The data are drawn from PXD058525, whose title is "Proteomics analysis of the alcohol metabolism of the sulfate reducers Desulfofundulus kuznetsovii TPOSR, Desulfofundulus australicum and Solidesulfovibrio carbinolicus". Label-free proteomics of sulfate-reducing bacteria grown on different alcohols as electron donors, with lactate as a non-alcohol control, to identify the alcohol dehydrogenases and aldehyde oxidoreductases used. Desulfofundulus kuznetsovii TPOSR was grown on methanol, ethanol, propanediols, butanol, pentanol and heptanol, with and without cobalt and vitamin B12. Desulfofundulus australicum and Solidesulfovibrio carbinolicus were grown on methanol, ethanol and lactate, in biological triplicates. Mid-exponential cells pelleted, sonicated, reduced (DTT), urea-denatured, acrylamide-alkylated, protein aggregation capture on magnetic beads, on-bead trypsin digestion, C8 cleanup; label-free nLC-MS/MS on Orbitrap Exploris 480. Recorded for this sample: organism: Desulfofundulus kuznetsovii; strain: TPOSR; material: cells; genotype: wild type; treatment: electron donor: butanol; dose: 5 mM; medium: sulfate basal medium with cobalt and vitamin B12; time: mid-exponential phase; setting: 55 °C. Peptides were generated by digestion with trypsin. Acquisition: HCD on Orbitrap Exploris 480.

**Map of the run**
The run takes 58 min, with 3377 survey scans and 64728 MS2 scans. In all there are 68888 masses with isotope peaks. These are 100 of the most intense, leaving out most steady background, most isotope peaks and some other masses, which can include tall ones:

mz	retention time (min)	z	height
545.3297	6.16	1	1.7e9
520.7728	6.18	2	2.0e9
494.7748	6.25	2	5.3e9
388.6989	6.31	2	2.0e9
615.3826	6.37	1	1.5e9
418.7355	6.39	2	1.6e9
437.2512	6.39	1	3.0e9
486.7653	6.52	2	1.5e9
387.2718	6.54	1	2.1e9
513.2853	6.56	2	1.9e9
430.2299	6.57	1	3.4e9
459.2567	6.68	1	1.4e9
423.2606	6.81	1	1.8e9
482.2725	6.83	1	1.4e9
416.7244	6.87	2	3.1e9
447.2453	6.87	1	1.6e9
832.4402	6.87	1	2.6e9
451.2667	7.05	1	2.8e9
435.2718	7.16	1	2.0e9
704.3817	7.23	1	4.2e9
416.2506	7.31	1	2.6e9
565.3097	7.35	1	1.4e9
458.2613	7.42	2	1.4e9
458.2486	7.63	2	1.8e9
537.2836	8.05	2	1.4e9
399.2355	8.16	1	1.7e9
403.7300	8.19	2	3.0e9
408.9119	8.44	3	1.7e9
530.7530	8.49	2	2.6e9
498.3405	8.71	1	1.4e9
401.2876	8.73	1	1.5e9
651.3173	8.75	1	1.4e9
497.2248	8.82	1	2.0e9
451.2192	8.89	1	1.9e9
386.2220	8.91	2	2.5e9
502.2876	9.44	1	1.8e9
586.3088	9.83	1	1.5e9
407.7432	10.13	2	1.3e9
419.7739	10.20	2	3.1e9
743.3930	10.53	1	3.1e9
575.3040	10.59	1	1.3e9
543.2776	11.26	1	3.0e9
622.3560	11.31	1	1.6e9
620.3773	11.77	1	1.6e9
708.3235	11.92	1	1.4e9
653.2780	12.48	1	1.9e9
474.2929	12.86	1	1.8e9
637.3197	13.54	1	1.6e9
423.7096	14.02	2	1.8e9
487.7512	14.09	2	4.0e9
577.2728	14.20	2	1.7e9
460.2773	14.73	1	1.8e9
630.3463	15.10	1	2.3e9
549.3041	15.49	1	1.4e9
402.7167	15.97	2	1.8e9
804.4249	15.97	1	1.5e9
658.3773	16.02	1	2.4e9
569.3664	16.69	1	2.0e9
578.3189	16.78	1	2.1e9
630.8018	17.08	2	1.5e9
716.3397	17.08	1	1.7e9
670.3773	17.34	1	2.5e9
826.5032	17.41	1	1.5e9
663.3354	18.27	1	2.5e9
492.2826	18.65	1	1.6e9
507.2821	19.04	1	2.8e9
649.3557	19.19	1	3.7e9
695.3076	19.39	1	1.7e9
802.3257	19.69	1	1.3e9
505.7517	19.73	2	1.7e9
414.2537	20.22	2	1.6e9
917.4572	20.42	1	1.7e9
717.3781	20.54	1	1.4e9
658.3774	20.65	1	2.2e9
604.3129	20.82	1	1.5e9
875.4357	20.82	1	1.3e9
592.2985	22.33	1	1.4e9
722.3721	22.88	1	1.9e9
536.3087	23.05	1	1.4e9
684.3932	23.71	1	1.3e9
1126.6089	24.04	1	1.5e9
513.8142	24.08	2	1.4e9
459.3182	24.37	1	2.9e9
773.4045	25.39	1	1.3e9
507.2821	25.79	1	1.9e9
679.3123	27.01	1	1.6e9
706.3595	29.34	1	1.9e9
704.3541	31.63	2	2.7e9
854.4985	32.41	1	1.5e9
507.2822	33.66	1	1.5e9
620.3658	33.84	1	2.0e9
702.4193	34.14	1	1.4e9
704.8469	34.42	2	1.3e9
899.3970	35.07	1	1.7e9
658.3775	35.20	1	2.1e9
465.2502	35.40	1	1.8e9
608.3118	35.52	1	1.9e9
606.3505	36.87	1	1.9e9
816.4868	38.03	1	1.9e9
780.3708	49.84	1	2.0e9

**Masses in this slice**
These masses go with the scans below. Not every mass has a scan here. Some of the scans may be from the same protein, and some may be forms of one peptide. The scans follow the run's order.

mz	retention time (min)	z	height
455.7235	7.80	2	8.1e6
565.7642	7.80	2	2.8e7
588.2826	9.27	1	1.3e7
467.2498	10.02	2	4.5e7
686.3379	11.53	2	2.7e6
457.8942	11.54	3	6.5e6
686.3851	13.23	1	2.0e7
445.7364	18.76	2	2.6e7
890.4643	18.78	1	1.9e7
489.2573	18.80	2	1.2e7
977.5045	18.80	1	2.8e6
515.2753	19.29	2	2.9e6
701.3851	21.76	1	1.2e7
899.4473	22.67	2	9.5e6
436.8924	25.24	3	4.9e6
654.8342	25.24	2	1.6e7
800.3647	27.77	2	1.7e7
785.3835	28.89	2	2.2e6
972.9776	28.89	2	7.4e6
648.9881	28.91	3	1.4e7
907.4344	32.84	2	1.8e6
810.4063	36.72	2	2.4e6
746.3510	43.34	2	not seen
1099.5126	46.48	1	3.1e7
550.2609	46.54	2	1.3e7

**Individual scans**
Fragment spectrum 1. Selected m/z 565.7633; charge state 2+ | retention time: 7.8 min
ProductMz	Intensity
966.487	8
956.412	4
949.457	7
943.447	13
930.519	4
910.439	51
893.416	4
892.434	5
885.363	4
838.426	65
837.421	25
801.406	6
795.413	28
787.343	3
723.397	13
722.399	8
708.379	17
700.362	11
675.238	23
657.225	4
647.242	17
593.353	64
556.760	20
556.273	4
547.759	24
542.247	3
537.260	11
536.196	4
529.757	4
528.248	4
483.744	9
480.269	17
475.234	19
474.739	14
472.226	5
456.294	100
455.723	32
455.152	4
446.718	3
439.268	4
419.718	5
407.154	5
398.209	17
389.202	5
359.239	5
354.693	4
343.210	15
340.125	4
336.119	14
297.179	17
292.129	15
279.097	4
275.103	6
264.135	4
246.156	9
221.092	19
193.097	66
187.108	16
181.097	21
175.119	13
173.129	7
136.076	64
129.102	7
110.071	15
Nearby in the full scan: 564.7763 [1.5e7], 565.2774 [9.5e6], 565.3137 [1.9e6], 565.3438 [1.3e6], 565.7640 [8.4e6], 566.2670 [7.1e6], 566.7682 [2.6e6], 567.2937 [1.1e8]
Explained peaks: 175.119 is y1; 246.156 is y2; 359.239 is y3; 456.294 is y4; 593.353 is y5; 297.179 is y5++; 708.379 is y6; 354.693 is y6++; 795.413 is y7; 398.209 is y7++; 910.439 is y8; 455.723 is y8++; 537.260 is y9++; 221.092 is b2; 336.119 is b3; 675.238 is b6; 956.412 is b9; 439.268 is y4-NH3; 389.202 is y7-H2O++; 892.434 is y8-H2O; 893.416 is y8-NH3; 446.718 is y8-H2O++; 528.248 is y9-H2O++; 657.225 is b6-H2O; 193.097 is a2; 647.242 is a6; 556.760 is parent-H2O++; 279.097 is int YD; 340.125 is int SDH; 455.152 is int DSDH; 110.071 is H immonium; 136.076 is Y immonium
Interpretation: GYDSDHPLAR
How sure: 99%
Close rivals: none
From: methylmalonyl-CoA mutase (SAMN02745219_00420, A0A1M6BJS7, Desulfofundulus thermosubterraneus)

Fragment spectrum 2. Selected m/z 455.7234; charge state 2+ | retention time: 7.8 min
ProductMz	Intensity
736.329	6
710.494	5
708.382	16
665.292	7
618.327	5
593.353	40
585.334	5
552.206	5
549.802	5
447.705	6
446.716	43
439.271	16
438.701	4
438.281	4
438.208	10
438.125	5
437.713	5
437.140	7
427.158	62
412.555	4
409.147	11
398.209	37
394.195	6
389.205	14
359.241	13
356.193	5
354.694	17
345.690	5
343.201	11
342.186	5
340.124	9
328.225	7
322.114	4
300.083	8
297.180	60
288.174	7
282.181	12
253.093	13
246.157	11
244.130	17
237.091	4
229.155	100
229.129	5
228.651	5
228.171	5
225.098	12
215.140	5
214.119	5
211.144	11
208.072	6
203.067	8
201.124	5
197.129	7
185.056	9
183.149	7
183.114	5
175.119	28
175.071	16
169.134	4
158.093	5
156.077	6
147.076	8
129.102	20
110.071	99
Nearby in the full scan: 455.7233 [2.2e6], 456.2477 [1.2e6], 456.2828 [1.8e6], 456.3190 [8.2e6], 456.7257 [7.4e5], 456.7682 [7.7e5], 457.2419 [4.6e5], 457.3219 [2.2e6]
Against scan 1, this peptide measures about 220.08 Da lighter. The two peak together, so the shorter may have broken off the longer in the ion source. Recurring here: that scan's y1, y2, y3, y5, y5++, y6, y6++ and y7++. Moved by the same mass: that scan's b9 to 736.329 (b7 here).
Explained peaks: 175.119 is y1; 246.157 is y2; 359.241 is y3; 228.651 is y4++; 593.353 is y5; 297.180 is y5++; 708.382 is y6; 354.694 is y6++; 398.209 is y7++; 203.067 is b2; 552.206 is b5; 665.292 is b6; 736.329 is b7; 158.093 is y1-NH3; 229.129 is y2-NH3; 438.281 is y4-H2O; 439.271 is y4-NH3; 345.690 is y6-H2O++; 389.205 is y7-H2O++; 185.056 is b2-H2O; 300.083 is b3-H2O; 437.140 is b4-H2O; 175.071 is a2; 446.716 is parent-H2O++; 183.149 is int PL-CO; 211.144 is int PL; 225.098 is int DH-CO; 253.093 is int DH; 282.181 is int PLA; 322.114 is int SDH-H2O; 340.124 is int SDH; 110.071 is H immonium
Interpretation: DSDHPLAR
How sure: 99%
Close rivals: none
From: methylmalonyl-CoA mutase (SAMN02745219_00420, A0A1M6BJS7, Desulfofundulus thermosubterraneus)

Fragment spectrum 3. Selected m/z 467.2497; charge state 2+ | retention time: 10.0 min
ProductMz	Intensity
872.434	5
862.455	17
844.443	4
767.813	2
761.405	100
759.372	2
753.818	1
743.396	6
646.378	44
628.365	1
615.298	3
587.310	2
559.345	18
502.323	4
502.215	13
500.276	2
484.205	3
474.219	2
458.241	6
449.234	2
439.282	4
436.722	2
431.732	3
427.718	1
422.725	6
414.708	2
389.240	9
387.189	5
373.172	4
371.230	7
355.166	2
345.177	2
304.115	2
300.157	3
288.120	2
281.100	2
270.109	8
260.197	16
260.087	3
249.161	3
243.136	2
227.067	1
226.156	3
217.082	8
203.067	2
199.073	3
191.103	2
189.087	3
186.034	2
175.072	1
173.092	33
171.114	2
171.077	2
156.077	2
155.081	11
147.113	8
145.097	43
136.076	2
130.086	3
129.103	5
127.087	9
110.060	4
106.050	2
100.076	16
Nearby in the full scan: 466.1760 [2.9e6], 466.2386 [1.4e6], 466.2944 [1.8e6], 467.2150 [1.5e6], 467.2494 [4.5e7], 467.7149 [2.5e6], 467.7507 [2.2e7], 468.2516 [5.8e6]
Explained peaks: 147.113 is y1; 260.197 is y2; 389.240 is y3; 502.323 is y4; 559.345 is y5; 646.378 is y6; 761.405 is y7; 862.455 is y8; 431.732 is y8++; 173.092 is b2; 288.120 is b3; 129.103 is y1-H2O; 130.086 is y1-NH3; 371.230 is y3-H2O; 628.365 is y6-H2O; 743.396 is y7-H2O; 844.443 is y8-H2O; 422.725 is y8-H2O++; 155.081 is b2-H2O; 270.109 is b3-H2O; 145.097 is a2; 458.241 is parent-H2O++; 171.114 is int GI; 175.072 is int DS-CO; 189.087 is int TD-CO; 199.073 is int TD-H2O; 203.067 is int DS; 217.082 is int TD; 243.136 is int IE; 260.087 is int DSG; 300.157 is int GIE; 304.115 is int TDS; 373.172 is int DSGI; 387.189 is int SGIE
Interpretation: ATDSGIEIK
How sure: 99%
Close rivals: none
From: methylmalonyl-CoA mutase (SAMN02745219_00420, A0A1M6BJS7, Desulfofundulus thermosubterraneus)

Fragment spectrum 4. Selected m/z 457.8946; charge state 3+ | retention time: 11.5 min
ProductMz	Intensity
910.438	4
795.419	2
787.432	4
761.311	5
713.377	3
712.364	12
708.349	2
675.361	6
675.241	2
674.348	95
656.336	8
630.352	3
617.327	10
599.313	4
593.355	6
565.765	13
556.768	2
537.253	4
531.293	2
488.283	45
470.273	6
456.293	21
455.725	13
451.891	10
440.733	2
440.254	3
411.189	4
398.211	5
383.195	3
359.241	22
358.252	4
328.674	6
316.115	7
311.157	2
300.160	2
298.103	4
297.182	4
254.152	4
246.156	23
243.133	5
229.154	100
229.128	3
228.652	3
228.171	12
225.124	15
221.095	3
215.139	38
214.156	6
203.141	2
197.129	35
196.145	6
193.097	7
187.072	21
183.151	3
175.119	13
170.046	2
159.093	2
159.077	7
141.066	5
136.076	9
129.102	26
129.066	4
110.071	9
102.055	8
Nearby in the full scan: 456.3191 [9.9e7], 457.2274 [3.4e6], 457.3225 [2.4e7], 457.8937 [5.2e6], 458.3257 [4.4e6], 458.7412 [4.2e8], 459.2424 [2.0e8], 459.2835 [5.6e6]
Against scan 1, this peptide measures about 241.15 Da heavier. Shared peaks include that scan's y4, y5, y5++, y7, y7++, y8, y8++ and y9++.
Explained peaks: 175.119 is y1; 246.156 is y2; 359.241 is y3; 456.293 is y4; 228.652 is y4++; 593.355 is y5; 297.182 is y5++; 795.419 is y7; 398.211 is y7++; 910.438 is y8; 455.725 is y8++; 537.253 is y9++; 565.765 is y10++; 229.128 is y2-NH3; 556.768 is y10-H2O++; 225.124 is b2-NH3; 761.311 is b7-H2O; 214.156 is a2; 451.891 is parent-H2O+++; 110.071 is H immonium; 136.076 is Y immonium
Interpretation: QIGYDSDHPLAR
How sure: 99%
Close rivals: none
From: methylmalonyl-CoA mutase (SAMN02745219_00420, A0A1M6BJS7, Desulfofundulus thermosubterraneus)

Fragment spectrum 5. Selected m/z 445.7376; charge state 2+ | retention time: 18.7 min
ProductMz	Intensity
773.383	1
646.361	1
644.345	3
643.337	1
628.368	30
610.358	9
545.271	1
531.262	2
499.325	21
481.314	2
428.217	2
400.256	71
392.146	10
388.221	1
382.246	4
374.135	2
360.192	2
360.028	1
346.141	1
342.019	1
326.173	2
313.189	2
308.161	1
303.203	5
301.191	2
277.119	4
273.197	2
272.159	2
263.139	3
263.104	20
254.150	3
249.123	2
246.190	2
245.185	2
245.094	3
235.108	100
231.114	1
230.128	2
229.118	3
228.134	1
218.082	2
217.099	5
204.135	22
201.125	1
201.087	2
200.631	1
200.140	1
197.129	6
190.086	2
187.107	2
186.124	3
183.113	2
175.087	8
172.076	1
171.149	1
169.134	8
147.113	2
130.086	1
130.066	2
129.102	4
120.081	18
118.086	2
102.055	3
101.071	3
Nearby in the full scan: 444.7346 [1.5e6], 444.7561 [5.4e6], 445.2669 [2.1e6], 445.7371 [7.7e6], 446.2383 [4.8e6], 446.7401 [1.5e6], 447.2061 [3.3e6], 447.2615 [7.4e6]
Explained peaks: 147.113 is y1; 204.135 is y2; 303.203 is y3; 400.256 is y4; 200.631 is y4++; 499.325 is y5; 628.368 is y6; 388.221 is y7++; 263.104 is b2; 392.146 is b3; 129.102 is y1-H2O; 130.086 is y1-NH3; 186.124 is y2-H2O; 187.107 is y2-NH3; 382.246 is y4-H2O; 610.358 is y6-H2O; 245.094 is b2-H2O; 374.135 is b3-H2O; 235.108 is a2; 169.134 is int VP-CO; 197.129 is int VP; 201.125 is int EV-CO; 229.118 is int EV; 249.123 is int FE-CO; 254.150 is int PVG; 277.119 is int FE; 308.161 is int EVP-H2O; 326.173 is int EVP; 102.055 is E immonium; 120.081 is F immonium
Interpretation: DFEVPVGK
How sure: 99%
Close rivals: none
From: NADH-quinone oxidoreductase subunit D (nuoD, A0A1M6KVT4, Desulfofundulus thermosubterraneus)

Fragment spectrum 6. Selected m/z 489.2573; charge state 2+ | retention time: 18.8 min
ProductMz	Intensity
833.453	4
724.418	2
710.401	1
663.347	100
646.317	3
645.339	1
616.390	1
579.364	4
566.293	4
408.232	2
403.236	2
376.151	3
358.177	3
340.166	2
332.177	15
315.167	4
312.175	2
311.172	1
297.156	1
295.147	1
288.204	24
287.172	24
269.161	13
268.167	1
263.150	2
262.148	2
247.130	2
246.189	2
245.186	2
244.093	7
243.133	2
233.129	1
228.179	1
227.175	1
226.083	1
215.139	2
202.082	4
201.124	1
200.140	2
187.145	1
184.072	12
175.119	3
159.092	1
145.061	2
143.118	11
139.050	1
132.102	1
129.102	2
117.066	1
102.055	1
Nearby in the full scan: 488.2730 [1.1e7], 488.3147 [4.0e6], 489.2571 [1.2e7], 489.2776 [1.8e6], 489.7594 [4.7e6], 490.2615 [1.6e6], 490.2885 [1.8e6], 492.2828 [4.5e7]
Explained peaks: 175.119 is y1; 288.204 is y2; 566.293 is y4; 663.347 is y5; 332.177 is y5++; 833.453 is y7; 145.061 is b2; 202.082 is b3; 315.167 is b4; 645.339 is y5-H2O; 646.317 is y5-NH3; 184.072 is b3-H2O; 297.156 is b4-H2O; 117.066 is a2; 287.172 is a4; 268.167 is int GIP; 376.151 is int PYD
Interpretation: GSGIPYDLR
How sure: 99%
Close rivals: none
From: NADH-quinone oxidoreductase subunit D (nuoD, A0A1M6KVT4, Desulfofundulus thermosubterraneus)

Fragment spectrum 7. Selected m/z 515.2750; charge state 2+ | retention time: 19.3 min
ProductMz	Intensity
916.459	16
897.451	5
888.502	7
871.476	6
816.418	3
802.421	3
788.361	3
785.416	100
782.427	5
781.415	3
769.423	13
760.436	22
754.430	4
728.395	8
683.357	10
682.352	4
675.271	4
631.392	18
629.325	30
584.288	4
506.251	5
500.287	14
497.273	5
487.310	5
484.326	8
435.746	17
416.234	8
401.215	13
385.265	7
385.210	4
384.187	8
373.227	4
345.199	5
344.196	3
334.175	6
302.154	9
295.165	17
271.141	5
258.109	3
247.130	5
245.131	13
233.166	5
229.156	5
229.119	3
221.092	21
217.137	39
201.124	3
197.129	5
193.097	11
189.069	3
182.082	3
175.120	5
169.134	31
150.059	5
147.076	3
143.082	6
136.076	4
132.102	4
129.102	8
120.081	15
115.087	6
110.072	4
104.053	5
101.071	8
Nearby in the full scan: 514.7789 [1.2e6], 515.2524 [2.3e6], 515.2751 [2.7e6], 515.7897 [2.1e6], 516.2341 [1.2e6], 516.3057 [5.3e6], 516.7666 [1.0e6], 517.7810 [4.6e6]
Explained peaks: 175.120 is y1; 500.287 is y4; 728.395 is y6; 785.416 is y7; 916.459 is y8; 245.131 is b2; 302.154 is b3; 401.215 is b4; 629.325 is b6; 384.187 is y3-NH3; 217.137 is a2; 373.227 is a4; 169.134 is int VP-CO; 189.069 is int MG; 197.129 is int VP; 201.124 is int VE-CO; 229.119 is int VE; 385.210 is int GVEV; 104.053 is M immonium
Interpretation: LMGVEVPER
How sure: 99%
Close rivals: none
From: NADH-quinone oxidoreductase subunit D (nuoD, A0A1M6KVT4, Desulfofundulus thermosubterraneus)

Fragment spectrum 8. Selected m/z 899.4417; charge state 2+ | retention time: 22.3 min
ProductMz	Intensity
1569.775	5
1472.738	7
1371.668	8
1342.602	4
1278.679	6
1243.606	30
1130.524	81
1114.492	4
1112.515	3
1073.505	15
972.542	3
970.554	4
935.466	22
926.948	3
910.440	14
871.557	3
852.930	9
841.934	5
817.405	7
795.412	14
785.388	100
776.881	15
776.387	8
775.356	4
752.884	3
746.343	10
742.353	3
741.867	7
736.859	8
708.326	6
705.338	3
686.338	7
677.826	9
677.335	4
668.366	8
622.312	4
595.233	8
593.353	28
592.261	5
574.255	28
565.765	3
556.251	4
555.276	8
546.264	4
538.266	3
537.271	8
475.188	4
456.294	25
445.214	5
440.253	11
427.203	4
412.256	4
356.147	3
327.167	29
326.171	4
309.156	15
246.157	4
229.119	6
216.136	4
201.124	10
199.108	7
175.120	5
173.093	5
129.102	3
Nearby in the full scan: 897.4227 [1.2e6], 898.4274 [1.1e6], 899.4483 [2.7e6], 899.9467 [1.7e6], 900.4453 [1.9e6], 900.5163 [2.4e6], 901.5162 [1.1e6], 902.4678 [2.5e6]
Relative to scan 4, the neutral mass is about 426.21 Da heavier. Recurring here: scan 4's y1, y2, y4, y5, y7, y8 and y10++.
Explained peaks: 175.120 is y1; 246.157 is y2; 456.294 is y4; 593.353 is y5; 795.412 is y7; 910.440 is y8; 1073.505 is y9; 1130.524 is y10; 565.765 is y10++; 1243.606 is y11; 622.312 is y11++; 1371.668 is y12; 686.338 is y12++; 1472.738 is y13; 736.859 is y13++; 1569.775 is y14; 785.388 is y14++; 841.934 is y15++; 229.119 is b2; 326.171 is b3; 555.276 is b5; 668.366 is b6; 1342.602 is b12; 776.881 is b14++; 1112.515 is y10-H2O; 677.335 is y12-H2O++; 677.826 is y12-NH3++; 776.387 is y14-H2O++; 537.271 is b5-H2O; 201.124 is a2; 199.108 is int PT; 309.156 is int PTQ-H2O; 327.167 is int PTQ; 440.253 is int LPTQ
Interpretation: DLPTQIGYDSDHPLAR
How sure: 99%
Close rivals: none
From: methylmalonyl-CoA mutase (SAMN02745219_00420, A0A1M6BJS7, Desulfofundulus thermosubterraneus)

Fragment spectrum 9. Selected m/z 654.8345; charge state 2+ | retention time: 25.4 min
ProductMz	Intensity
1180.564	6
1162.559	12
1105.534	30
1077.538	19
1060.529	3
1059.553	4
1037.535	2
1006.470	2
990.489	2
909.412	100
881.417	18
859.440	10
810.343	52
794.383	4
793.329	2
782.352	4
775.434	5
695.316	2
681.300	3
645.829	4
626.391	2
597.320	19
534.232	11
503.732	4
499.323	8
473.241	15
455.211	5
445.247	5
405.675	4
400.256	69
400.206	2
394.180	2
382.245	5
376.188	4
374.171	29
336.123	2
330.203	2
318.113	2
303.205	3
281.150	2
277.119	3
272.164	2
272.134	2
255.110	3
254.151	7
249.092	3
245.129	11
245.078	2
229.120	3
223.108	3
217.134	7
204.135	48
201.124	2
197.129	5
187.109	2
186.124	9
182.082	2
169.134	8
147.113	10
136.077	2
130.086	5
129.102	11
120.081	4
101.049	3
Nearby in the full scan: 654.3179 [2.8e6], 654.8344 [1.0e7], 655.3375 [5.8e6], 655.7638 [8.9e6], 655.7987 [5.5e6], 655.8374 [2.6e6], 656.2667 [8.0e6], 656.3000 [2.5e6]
Relative to scan 5, this peptide measures about 418.19 Da heavier. Recurring here: that scan's y1, y2, y3, y4 and y5. Shifted by that mass, divided by the ion's charge: that scan's b2 to 681.300 (b5 here), b3 to 810.343 (b6 here), y7++ to 597.320 (y10++ here).
Explained peaks: 147.113 is y1; 204.135 is y2; 303.205 is y3; 400.256 is y4; 499.323 is y5; 775.434 is y7; 1037.535 is y9; 597.320 is y10++; 272.134 is b2; 534.232 is b4; 681.300 is b5; 810.343 is b6; 405.675 is b6++; 909.412 is b7; 455.211 is b7++; 1006.470 is b8; 503.732 is b8++; 1105.534 is b9; 1162.559 is b10; 129.102 is y1-H2O; 130.086 is y1-NH3; 186.124 is y2-H2O; 187.109 is y2-NH3; 382.245 is y4-H2O; 255.110 is b2-NH3; 782.352 is a6; 881.417 is a7; 1077.538 is a9; 645.829 is parent-H2O++; 169.134 is int VP-CO; 197.129 is int VP; 201.124 is int EV-CO; 229.120 is int EV; 254.151 is int PVG; 277.119 is int FE; 376.188 is int FEV; 473.241 is int FEVP; 120.081 is F immonium
Interpretation: DRFDFEVPVGK
How sure: 99%
Close rivals: none
From: NADH-quinone oxidoreductase subunit D (nuoD, A0A1M6KVT4, Desulfofundulus thermosubterraneus)

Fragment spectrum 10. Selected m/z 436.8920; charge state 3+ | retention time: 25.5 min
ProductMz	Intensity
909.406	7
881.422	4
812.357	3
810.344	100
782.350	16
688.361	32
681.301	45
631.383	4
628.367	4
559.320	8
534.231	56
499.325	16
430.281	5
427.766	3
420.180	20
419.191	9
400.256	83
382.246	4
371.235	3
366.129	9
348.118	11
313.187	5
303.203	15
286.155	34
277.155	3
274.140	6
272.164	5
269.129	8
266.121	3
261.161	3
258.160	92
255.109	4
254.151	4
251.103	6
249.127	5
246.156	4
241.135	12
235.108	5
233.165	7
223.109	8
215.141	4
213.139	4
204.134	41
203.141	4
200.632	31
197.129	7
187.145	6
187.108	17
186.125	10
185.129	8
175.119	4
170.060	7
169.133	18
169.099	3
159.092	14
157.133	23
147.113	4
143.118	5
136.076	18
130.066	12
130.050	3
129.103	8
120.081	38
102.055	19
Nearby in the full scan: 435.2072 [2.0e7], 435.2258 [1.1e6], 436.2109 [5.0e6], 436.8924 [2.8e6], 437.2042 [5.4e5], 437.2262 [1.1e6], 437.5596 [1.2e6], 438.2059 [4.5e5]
The same neutral mass as scan 9, in a different charge state and at about the same time. Recurring here: that scan's b5, b6, b7, y1, y2, y3, y4 and y5.
Explained peaks: 147.113 is y1; 204.134 is y2; 303.203 is y3; 400.256 is y4; 200.632 is y4++; 499.325 is y5; 628.367 is y6; 534.231 is b4; 681.301 is b5; 810.344 is b6; 909.406 is b7; 129.103 is y1-H2O; 186.125 is y2-H2O; 187.108 is y2-NH3; 382.246 is y4-H2O; 255.109 is b2-NH3; 782.350 is a6; 881.422 is a7; 169.133 is int VP-CO; 197.129 is int VP; 254.151 is int PVG; 102.055 is E immonium; 120.081 is F immonium
Interpretation: DRFDFEVPVGK
How sure: 99%
Close rivals: none
From: NADH-quinone oxidoreductase subunit D (nuoD, A0A1M6KVT4, Desulfofundulus thermosubterraneus)

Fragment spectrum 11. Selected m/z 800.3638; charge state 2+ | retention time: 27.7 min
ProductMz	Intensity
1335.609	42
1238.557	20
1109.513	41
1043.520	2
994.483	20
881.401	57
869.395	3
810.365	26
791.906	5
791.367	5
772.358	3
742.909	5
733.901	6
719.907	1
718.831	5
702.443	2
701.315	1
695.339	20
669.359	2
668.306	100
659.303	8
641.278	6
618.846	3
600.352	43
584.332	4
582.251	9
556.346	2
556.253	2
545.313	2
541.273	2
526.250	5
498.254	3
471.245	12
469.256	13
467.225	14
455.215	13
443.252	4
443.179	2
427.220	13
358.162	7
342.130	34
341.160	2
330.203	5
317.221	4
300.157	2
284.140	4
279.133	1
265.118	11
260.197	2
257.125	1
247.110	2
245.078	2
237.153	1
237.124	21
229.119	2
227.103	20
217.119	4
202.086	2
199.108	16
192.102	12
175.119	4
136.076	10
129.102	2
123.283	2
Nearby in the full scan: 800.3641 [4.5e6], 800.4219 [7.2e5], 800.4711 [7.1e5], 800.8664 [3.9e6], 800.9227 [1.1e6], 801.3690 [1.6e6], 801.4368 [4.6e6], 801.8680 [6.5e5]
Explained peaks: 175.119 is y1; 467.225 is y3; 582.251 is y4; 695.339 is y5; 810.365 is y6; 881.401 is y7; 994.483 is y8; 1109.513 is y9; 1238.557 is y10; 1335.609 is y11; 668.306 is y11++; 718.831 is y12++; 265.118 is b2; 659.303 is y11-H2O++; 247.110 is b2-H2O; 701.315 is b6-H2O; 772.358 is b7-H2O; 237.124 is a2; 199.108 is int TP; 227.103 is int PE; 229.119 is int DI; 245.078 is int ED; 300.157 is int DIA; 342.130 is int PED; 358.162 is int EDI; 443.179 is int TPED; 455.215 is int PEDI; 526.250 is int PEDIA; 641.278 is int PEDIAD; 136.076 is Y immonium
Interpretation: YTPEDIADLDYER
How sure: 99%
Close rivals: none
From: methylmalonyl-CoA mutase (SAMN02745219_00420, A0A1M6BJS7, Desulfofundulus thermosubterraneus)

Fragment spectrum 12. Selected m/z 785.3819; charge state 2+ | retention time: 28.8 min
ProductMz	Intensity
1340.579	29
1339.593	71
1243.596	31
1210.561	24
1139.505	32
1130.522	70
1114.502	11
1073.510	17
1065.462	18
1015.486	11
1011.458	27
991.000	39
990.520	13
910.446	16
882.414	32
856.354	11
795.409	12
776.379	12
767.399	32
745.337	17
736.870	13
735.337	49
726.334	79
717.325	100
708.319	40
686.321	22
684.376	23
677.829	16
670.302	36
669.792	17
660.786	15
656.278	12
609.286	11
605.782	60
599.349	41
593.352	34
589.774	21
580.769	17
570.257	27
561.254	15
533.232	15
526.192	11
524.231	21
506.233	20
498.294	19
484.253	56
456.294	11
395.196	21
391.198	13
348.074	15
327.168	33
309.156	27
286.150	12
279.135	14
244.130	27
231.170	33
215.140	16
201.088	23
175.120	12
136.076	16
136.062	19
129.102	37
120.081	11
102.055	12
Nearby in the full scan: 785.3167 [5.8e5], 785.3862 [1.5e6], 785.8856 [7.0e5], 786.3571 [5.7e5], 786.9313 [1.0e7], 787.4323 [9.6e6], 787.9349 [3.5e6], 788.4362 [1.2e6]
Relative to scan 4, this peptide measures about 198.09 Da heavier. Recurring here: scan 4's y1, y4, y5, y7 and y8.
Explained peaks: 175.120 is y1; 456.294 is y4; 593.352 is y5; 795.409 is y7; 910.446 is y8; 1073.510 is y9; 1130.522 is y10; 1243.596 is y11; 736.870 is y13++; 327.168 is b3; 1114.502 is b10; 677.829 is y12-NH3++; 309.156 is b3-H2O; 776.379 is parent-H2O++; 136.076 is Y immonium
Interpretation: PTQIGYDSDHPLAR
How sure: 90%
Close rivals: none
From: methylmalonyl-CoA mutase (SAMN02745219_00420, A0A1M6BJS7, Desulfofundulus thermosubterraneus)

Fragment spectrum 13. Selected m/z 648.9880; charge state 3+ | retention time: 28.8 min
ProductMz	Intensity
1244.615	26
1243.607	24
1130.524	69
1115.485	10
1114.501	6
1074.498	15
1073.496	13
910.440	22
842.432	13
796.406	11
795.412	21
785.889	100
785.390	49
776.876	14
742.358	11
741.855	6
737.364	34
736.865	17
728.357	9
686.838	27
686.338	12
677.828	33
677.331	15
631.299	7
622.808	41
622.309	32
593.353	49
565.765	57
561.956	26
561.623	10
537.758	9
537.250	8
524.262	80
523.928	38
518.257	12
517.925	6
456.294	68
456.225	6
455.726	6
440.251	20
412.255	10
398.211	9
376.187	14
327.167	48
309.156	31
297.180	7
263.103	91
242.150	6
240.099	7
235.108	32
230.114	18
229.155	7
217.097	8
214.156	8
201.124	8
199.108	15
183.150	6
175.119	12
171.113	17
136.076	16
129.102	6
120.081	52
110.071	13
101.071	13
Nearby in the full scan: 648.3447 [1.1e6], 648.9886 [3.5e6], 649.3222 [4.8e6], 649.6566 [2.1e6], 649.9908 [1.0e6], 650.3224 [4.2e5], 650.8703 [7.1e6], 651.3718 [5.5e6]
Relative to scan 8, this peptide measures about 147.07 Da heavier. The peaks in common include scan 8's y9, y10, y10++, y11, y11++, y12++, y13++ and y14++. Moved by the same mass: scan 8's b2 to 376.187 (b3 here).
Explained peaks: 175.119 is y1; 456.294 is y4; 593.353 is y5; 297.180 is y5++; 795.412 is y7; 398.211 is y7++; 910.440 is y8; 455.726 is y8++; 1073.496 is y9; 537.250 is y9++; 1130.524 is y10; 565.765 is y10++; 1243.607 is y11; 622.309 is y11++; 686.338 is y12++; 736.865 is y13++; 785.390 is y14++; 523.928 is y14+++; 561.623 is y15+++; 263.103 is b2; 376.187 is b3; 677.331 is y12-H2O++; 677.828 is y12-NH3++; 776.876 is y14-NH3++; 235.108 is a2; 171.113 is int IG; 199.108 is int PT; 214.156 is int QI-CO; 230.114 is int TQ; 242.150 is int QI; 309.156 is int PTQ-H2O; 327.167 is int PTQ; 440.251 is int LPTQ; 101.071 is Q immonium; 110.071 is H immonium; 120.081 is F immonium; 136.076 is Y immonium; 456.225 is y8++ M+1; 622.808 is y11++ M+1; 1074.498 is y9 M+1; 1244.615 is y11 M+1
Interpretation: FDLPTQIGYDSDHPLAR
How sure: 99%
Close rivals: none
From: methylmalonyl-CoA mutase (SAMN02745219_00420, A0A1M6BJS7, Desulfofundulus thermosubterraneus)

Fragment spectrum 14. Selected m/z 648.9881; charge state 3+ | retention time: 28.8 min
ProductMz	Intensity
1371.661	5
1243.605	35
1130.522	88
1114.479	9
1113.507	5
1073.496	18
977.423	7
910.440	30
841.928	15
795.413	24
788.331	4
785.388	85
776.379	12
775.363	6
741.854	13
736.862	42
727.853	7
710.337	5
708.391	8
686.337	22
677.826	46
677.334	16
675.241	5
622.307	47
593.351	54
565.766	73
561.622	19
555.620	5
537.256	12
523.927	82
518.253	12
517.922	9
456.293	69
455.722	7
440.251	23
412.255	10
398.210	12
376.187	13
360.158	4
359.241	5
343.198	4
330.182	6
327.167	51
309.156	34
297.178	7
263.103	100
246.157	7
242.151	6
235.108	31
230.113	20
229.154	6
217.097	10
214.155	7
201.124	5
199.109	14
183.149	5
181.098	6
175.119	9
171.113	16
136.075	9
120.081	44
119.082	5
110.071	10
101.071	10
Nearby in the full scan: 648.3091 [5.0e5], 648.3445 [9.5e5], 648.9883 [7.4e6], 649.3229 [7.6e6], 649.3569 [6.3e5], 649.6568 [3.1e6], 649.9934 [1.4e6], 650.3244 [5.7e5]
Same precursor as scan 13 and at about the same time. Shared peaks include that scan's y10++, y11, y11++, y12++, y13++, y14++, y14+++ and y15+++.
Explained peaks: 175.119 is y1; 246.157 is y2; 359.241 is y3; 456.293 is y4; 593.351 is y5; 297.178 is y5++; 795.413 is y7; 398.210 is y7++; 910.440 is y8; 455.722 is y8++; 1073.496 is y9; 537.256 is y9++; 1130.522 is y10; 565.766 is y10++; 1243.605 is y11; 622.307 is y11++; 1371.661 is y12; 686.337 is y12++; 736.862 is y13++; 785.388 is y14++; 523.927 is y14+++; 841.928 is y15++; 561.622 is y15+++; 263.103 is b2; 376.187 is b3; 1113.507 is y10-NH3; 677.334 is y12-H2O++; 677.826 is y12-NH3++; 727.853 is y13-H2O++; 776.379 is y14-H2O++; 235.108 is a2; 171.113 is int IG; 181.098 is int PT-H2O; 199.109 is int PT; 214.155 is int QI-CO; 230.113 is int TQ; 242.151 is int QI; 309.156 is int PTQ-H2O; 327.167 is int PTQ; 343.198 is int TQI; 440.251 is int LPTQ; 101.071 is Q immonium; 110.071 is H immonium; 120.081 is F immonium; 136.075 is Y immonium
Interpretation: FDLPTQIGYDSDHPLAR
How sure: 99%
Close rivals: none
From: methylmalonyl-CoA mutase (SAMN02745219_00420, A0A1M6BJS7, Desulfofundulus thermosubterraneus)

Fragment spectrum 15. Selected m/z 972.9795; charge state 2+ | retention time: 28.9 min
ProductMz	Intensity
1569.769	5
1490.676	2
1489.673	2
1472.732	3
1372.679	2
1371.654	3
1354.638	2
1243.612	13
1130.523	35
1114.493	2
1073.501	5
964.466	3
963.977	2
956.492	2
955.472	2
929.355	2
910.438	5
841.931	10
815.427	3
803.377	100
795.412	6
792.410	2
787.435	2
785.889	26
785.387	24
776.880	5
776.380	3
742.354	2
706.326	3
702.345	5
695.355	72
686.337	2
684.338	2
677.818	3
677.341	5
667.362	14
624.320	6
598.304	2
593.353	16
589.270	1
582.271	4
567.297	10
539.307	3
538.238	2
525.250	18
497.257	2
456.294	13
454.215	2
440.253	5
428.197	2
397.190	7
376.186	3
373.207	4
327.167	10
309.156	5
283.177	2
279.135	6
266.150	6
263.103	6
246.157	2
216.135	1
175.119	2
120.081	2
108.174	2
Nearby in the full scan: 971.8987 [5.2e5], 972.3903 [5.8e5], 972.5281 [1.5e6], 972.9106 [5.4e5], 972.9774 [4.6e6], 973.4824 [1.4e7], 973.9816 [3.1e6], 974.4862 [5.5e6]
The same neutral mass as scan 14, at another charge and at about the same time. Recurring here: scan 14's y7, y8, y9, y10, y11, y12++, y14++ and y15++.
Explained peaks: 175.119 is y1; 246.157 is y2; 456.294 is y4; 593.353 is y5; 795.412 is y7; 910.438 is y8; 1073.501 is y9; 1130.523 is y10; 1243.612 is y11; 686.337 is y12++; 1569.769 is y14; 785.387 is y14++; 841.931 is y15++; 263.103 is b2; 376.186 is b3; 702.345 is b6; 815.427 is b7; 1489.673 is b13; 1354.638 is y12-NH3; 677.818 is y12-NH3++; 776.380 is y14-H2O++; 776.880 is y14-NH3++; 684.338 is b6-H2O; 787.435 is a7; 963.977 is parent-H2O++; 964.466 is parent-NH3++; 309.156 is int PTQ-H2O; 327.167 is int PTQ; 440.253 is int LPTQ; 120.081 is F immonium; 785.889 is y14++ M+1; 1490.676 is b13 M+1
Interpretation: FDLPTQIGYDSDHPLAR
How sure: 99%
Close rivals: none
From: methylmalonyl-CoA mutase (SAMN02745219_00420, A0A1M6BJS7, Desulfofundulus thermosubterraneus)

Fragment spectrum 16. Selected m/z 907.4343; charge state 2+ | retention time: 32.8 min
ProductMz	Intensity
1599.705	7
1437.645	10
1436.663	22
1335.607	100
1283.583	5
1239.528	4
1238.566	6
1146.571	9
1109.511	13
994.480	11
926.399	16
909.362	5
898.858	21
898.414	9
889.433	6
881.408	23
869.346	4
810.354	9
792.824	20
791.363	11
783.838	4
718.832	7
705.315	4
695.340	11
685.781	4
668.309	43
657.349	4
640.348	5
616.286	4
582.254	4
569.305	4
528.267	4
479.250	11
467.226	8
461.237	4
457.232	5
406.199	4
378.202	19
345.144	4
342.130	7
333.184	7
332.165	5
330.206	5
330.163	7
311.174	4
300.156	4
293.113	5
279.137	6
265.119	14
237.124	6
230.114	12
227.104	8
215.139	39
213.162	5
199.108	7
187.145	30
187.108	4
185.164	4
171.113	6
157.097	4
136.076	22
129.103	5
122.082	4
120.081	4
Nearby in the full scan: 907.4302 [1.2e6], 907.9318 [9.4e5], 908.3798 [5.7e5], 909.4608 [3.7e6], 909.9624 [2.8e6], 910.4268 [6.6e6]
Against scan 11, this peptide measures about 214.14 Da heavier. Shared peaks include scan 11's y6, y7, y8, y9, y10, y11, y11++ and y12++. Shifted by that mass: that scan's b2 to 479.250 (b4 here).
Explained peaks: 467.226 is y3; 582.254 is y4; 695.340 is y5; 810.354 is y6; 881.408 is y7; 994.480 is y8; 1109.511 is y9; 1238.566 is y10; 1335.607 is y11; 668.309 is y11++; 1436.663 is y12; 718.832 is y12++; 1599.705 is y13; 215.139 is b2; 378.202 is b3; 479.250 is b4; 791.363 is y13-H2O++; 461.237 is b4-H2O; 187.145 is a2; 898.414 is parent-H2O++; 171.113 is int TP-CO; 199.108 is int TP; 227.104 is int PE; 237.124 is int YT-CO; 265.119 is int YT; 293.113 is int YE; 300.156 is int DIA; 342.130 is int PED; 136.076 is Y immonium
Interpretation: TLYTPEDIADLDYER
How sure: 99%
Close rivals: none
From: methylmalonyl-CoA mutase (SAMN02745219_00420, A0A1M6BJS7, Desulfofundulus thermosubterraneus)

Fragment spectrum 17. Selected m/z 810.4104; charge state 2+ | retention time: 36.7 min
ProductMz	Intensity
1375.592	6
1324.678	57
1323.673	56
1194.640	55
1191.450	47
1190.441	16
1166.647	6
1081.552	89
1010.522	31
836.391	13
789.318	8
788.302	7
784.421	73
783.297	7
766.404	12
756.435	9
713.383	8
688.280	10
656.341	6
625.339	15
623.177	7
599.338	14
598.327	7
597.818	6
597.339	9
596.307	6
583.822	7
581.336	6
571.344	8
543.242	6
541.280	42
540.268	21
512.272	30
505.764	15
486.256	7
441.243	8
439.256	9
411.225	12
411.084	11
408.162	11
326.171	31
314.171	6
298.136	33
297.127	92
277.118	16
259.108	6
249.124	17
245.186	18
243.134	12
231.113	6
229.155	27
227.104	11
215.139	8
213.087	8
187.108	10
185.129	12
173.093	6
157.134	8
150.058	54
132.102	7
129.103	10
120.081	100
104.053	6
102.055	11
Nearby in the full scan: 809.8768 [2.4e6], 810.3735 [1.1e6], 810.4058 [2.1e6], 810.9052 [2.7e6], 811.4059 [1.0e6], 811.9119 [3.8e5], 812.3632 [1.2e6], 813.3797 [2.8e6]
Explained peaks: 150.058 is y1; 297.127 is y2; 836.391 is y7; 486.256 is b4; 599.338 is b5; 713.383 is b7; 784.421 is b8; 441.243 is b9++; 1010.522 is b10; 505.764 is b10++; 1081.552 is b11; 541.280 is b11++; 1194.640 is b12; 597.818 is b12++; 1323.673 is b13; 408.162 is y3-H2O; 581.336 is b5-H2O; 766.404 is b8-H2O; 571.344 is a5; 1166.647 is a12; 157.134 is int AI-CO; 185.129 is int AI; 215.139 is int EL-CO; 227.104 is int PE; 243.134 is int EL; 249.124 is int EF-CO; 259.108 is int EF-H2O; 277.118 is int EF; 314.171 is int EAI; 411.225 is int PEAI; 540.268 is int PEAIE; 102.055 is E immonium; 104.053 is M immonium; 120.081 is F immonium; 1324.678 is b13 M+1
Interpretation: KIDELGGAPEAIEFM
How sure: 90%
Close rivals: none
From: methylmalonyl-CoA mutase (SAMN02745219_00420, A0A1M6BJS7, Desulfofundulus thermosubterraneus)

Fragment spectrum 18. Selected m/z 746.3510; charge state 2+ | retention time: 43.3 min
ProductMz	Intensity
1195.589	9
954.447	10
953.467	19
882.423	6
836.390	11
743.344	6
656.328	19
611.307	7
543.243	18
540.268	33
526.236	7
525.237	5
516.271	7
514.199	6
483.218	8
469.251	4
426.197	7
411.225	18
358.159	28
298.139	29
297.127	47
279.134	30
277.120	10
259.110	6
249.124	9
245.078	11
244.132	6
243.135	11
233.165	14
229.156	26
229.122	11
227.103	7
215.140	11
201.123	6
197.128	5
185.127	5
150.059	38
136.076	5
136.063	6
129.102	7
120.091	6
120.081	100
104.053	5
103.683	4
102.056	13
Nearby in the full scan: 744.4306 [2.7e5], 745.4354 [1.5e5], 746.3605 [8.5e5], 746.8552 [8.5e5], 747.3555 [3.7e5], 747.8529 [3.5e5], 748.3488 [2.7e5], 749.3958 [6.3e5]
Compared with scan 17, the neutral mass is about 128.12 Da lighter. The peaks in common include that scan's y1, y2 and y7. Shifted by that mass: that scan's b10 to 882.423 (b9 here).
Explained peaks: 150.059 is y1; 297.127 is y2; 836.390 is y7; 229.122 is b2; 358.159 is b3; 656.328 is b7; 882.423 is b9; 953.467 is b10; 1195.589 is b12; 201.123 is a2; 215.140 is int EL-CO; 227.103 is int PE; 243.135 is int EL; 245.078 is int DE; 249.124 is int EF-CO; 259.110 is int EF-H2O; 277.120 is int EF; 298.139 is int APE; 411.225 is int PEAI; 540.268 is int PEAIE; 102.056 is E immonium; 104.053 is M immonium; 120.081 is F immonium
Interpretation: IDELGGAPEAIEFM
How sure: 90%
Close rivals: none
From: methylmalonyl-CoA mutase (SAMN02745219_00420, A0A1M6BJS7, Desulfofundulus thermosubterraneus)

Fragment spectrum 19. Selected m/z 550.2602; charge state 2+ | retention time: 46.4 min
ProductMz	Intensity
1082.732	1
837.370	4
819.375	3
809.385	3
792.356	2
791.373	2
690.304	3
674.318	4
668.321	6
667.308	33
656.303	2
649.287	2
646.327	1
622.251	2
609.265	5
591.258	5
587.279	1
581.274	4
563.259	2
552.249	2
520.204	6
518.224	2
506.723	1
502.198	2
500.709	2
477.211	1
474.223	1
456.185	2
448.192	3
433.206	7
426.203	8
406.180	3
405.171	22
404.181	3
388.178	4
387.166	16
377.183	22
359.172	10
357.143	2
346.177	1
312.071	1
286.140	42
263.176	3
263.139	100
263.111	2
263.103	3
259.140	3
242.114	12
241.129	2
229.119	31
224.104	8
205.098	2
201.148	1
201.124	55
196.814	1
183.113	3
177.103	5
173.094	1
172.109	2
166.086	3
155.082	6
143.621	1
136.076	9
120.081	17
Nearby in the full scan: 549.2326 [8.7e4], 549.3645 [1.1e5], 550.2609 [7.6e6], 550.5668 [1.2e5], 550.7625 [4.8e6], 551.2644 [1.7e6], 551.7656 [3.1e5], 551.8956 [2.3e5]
Explained peaks: 166.086 is y1; 263.139 is y2; 426.203 is y3; 667.308 is y6; 229.119 is b2; 286.140 is b3; 433.206 is b4; 587.279 is b6; 674.318 is b7; 837.370 is b8; 552.249 is y5-H2O; 656.303 is b7-H2O; 819.375 is b8-H2O; 201.124 is a2; 809.385 is a8; 155.082 is int PG; 177.103 is int GF-CO; 205.098 is int GF; 224.104 is int PGS-H2O; 242.114 is int PGS; 359.172 is int GFPG; 120.081 is F immonium; 136.076 is Y immonium
Interpretation: DLGFPGSYPF
How sure: 99%
Close rivals: none
From: methylmalonyl-CoA mutase (SAMN02745219_00420, A0A1M6BJS7, Desulfofundulus thermosubterraneus)

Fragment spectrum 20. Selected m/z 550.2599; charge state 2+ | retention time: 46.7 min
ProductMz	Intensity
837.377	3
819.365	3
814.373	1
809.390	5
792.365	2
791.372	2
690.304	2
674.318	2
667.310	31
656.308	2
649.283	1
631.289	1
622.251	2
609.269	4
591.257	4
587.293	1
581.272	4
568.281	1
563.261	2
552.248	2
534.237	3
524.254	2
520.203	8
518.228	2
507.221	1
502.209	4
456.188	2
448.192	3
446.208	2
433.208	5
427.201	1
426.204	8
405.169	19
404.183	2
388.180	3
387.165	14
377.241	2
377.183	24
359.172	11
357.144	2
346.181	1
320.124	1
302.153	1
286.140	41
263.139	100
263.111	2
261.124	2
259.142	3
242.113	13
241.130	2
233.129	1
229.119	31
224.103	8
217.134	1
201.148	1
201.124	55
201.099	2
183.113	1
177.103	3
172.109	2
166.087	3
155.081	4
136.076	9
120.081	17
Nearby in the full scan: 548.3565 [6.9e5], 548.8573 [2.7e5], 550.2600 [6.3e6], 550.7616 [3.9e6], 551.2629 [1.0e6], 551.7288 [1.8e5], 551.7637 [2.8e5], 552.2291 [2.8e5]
Same precursor as scan 19 and at about the same time. The peaks in common include scan 19's b3, b4, b7, b8, y1, y2, y3 and y6.
Explained peaks: 166.087 is y1; 263.139 is y2; 426.204 is y3; 667.310 is y6; 814.373 is y7; 229.119 is b2; 286.140 is b3; 433.208 is b4; 674.318 is b7; 837.377 is b8; 552.248 is y5-H2O; 656.308 is b7-H2O; 819.365 is b8-H2O; 201.124 is a2; 809.390 is a8; 155.081 is int PG; 224.103 is int PGS-H2O; 233.129 is int YP-CO; 242.113 is int PGS; 261.124 is int YP; 302.153 is int GFP; 359.172 is int GFPG; 120.081 is F immonium; 136.076 is Y immonium
Interpretation: DLGFPGSYPF
How sure: 99%
Close rivals: none
From: methylmalonyl-CoA mutase (SAMN02745219_00420, A0A1M6BJS7, Desulfofundulus thermosubterraneus)

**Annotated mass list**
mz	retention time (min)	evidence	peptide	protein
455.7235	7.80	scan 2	DSDHPLAR	methylmalonyl-CoA mutase (A0A1M6BJS7)
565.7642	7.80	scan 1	GYDSDHPLAR	methylmalonyl-CoA mutase (A0A1M6BJS7)
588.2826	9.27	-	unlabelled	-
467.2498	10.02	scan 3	ATDSGIEIK	methylmalonyl-CoA mutase (A0A1M6BJS7)
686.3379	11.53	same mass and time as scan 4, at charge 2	QIGYDSDHPLAR	methylmalonyl-CoA mutase (A0A1M6BJS7)
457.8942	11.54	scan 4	QIGYDSDHPLAR	methylmalonyl-CoA mutase (A0A1M6BJS7)
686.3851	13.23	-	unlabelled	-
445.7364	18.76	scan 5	DFEVPVGK	nuoD
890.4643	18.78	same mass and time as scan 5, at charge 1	DFEVPVGK	nuoD
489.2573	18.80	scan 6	GSGIPYDLR	nuoD
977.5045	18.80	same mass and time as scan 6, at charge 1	GSGIPYDLR	nuoD
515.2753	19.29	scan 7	LMGVEVPER	nuoD
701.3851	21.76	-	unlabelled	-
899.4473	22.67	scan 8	DLPTQIGYDSDHPLAR	methylmalonyl-CoA mutase (A0A1M6BJS7)
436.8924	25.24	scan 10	DRFDFEVPVGK	nuoD
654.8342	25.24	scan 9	DRFDFEVPVGK	nuoD
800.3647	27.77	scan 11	YTPEDIADLDYER	methylmalonyl-CoA mutase (A0A1M6BJS7)
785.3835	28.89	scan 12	PTQIGYDSDHPLAR	methylmalonyl-CoA mutase (A0A1M6BJS7)
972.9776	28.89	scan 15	FDLPTQIGYDSDHPLAR	methylmalonyl-CoA mutase (A0A1M6BJS7)
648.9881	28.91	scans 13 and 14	FDLPTQIGYDSDHPLAR	methylmalonyl-CoA mutase (A0A1M6BJS7)
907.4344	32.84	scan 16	TLYTPEDIADLDYER	methylmalonyl-CoA mutase (A0A1M6BJS7)
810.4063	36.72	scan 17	KIDELGGAPEAIEFM	methylmalonyl-CoA mutase (A0A1M6BJS7)
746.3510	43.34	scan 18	IDELGGAPEAIEFM	methylmalonyl-CoA mutase (A0A1M6BJS7)
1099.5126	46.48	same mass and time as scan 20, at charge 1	DLGFPGSYPF	methylmalonyl-CoA mutase (A0A1M6BJS7)
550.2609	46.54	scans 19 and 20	DLGFPGSYPF	methylmalonyl-CoA mutase (A0A1M6BJS7)

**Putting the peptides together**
- Scans 1, 2, 3, 4, 8, 11, 12, 13, 14, 15, 16, 17, 18, 19 and 20: 12 peptides of methylmalonyl-CoA mutase (SAMN02745219_00420, A0A1M6BJS7, Desulfofundulus thermosubterraneus). These scans cover residues 36-69, 116-132 and 426-440 of its 556 residues.
- Scans 5, 6, 7, 9 and 10: 4 peptides of NADH-quinone oxidoreductase subunit D (nuoD, A0A1M6KVT4, Desulfofundulus thermosubterraneus). These scans cover residues 84-92, 221-229 and 238-248 of its 364 residues.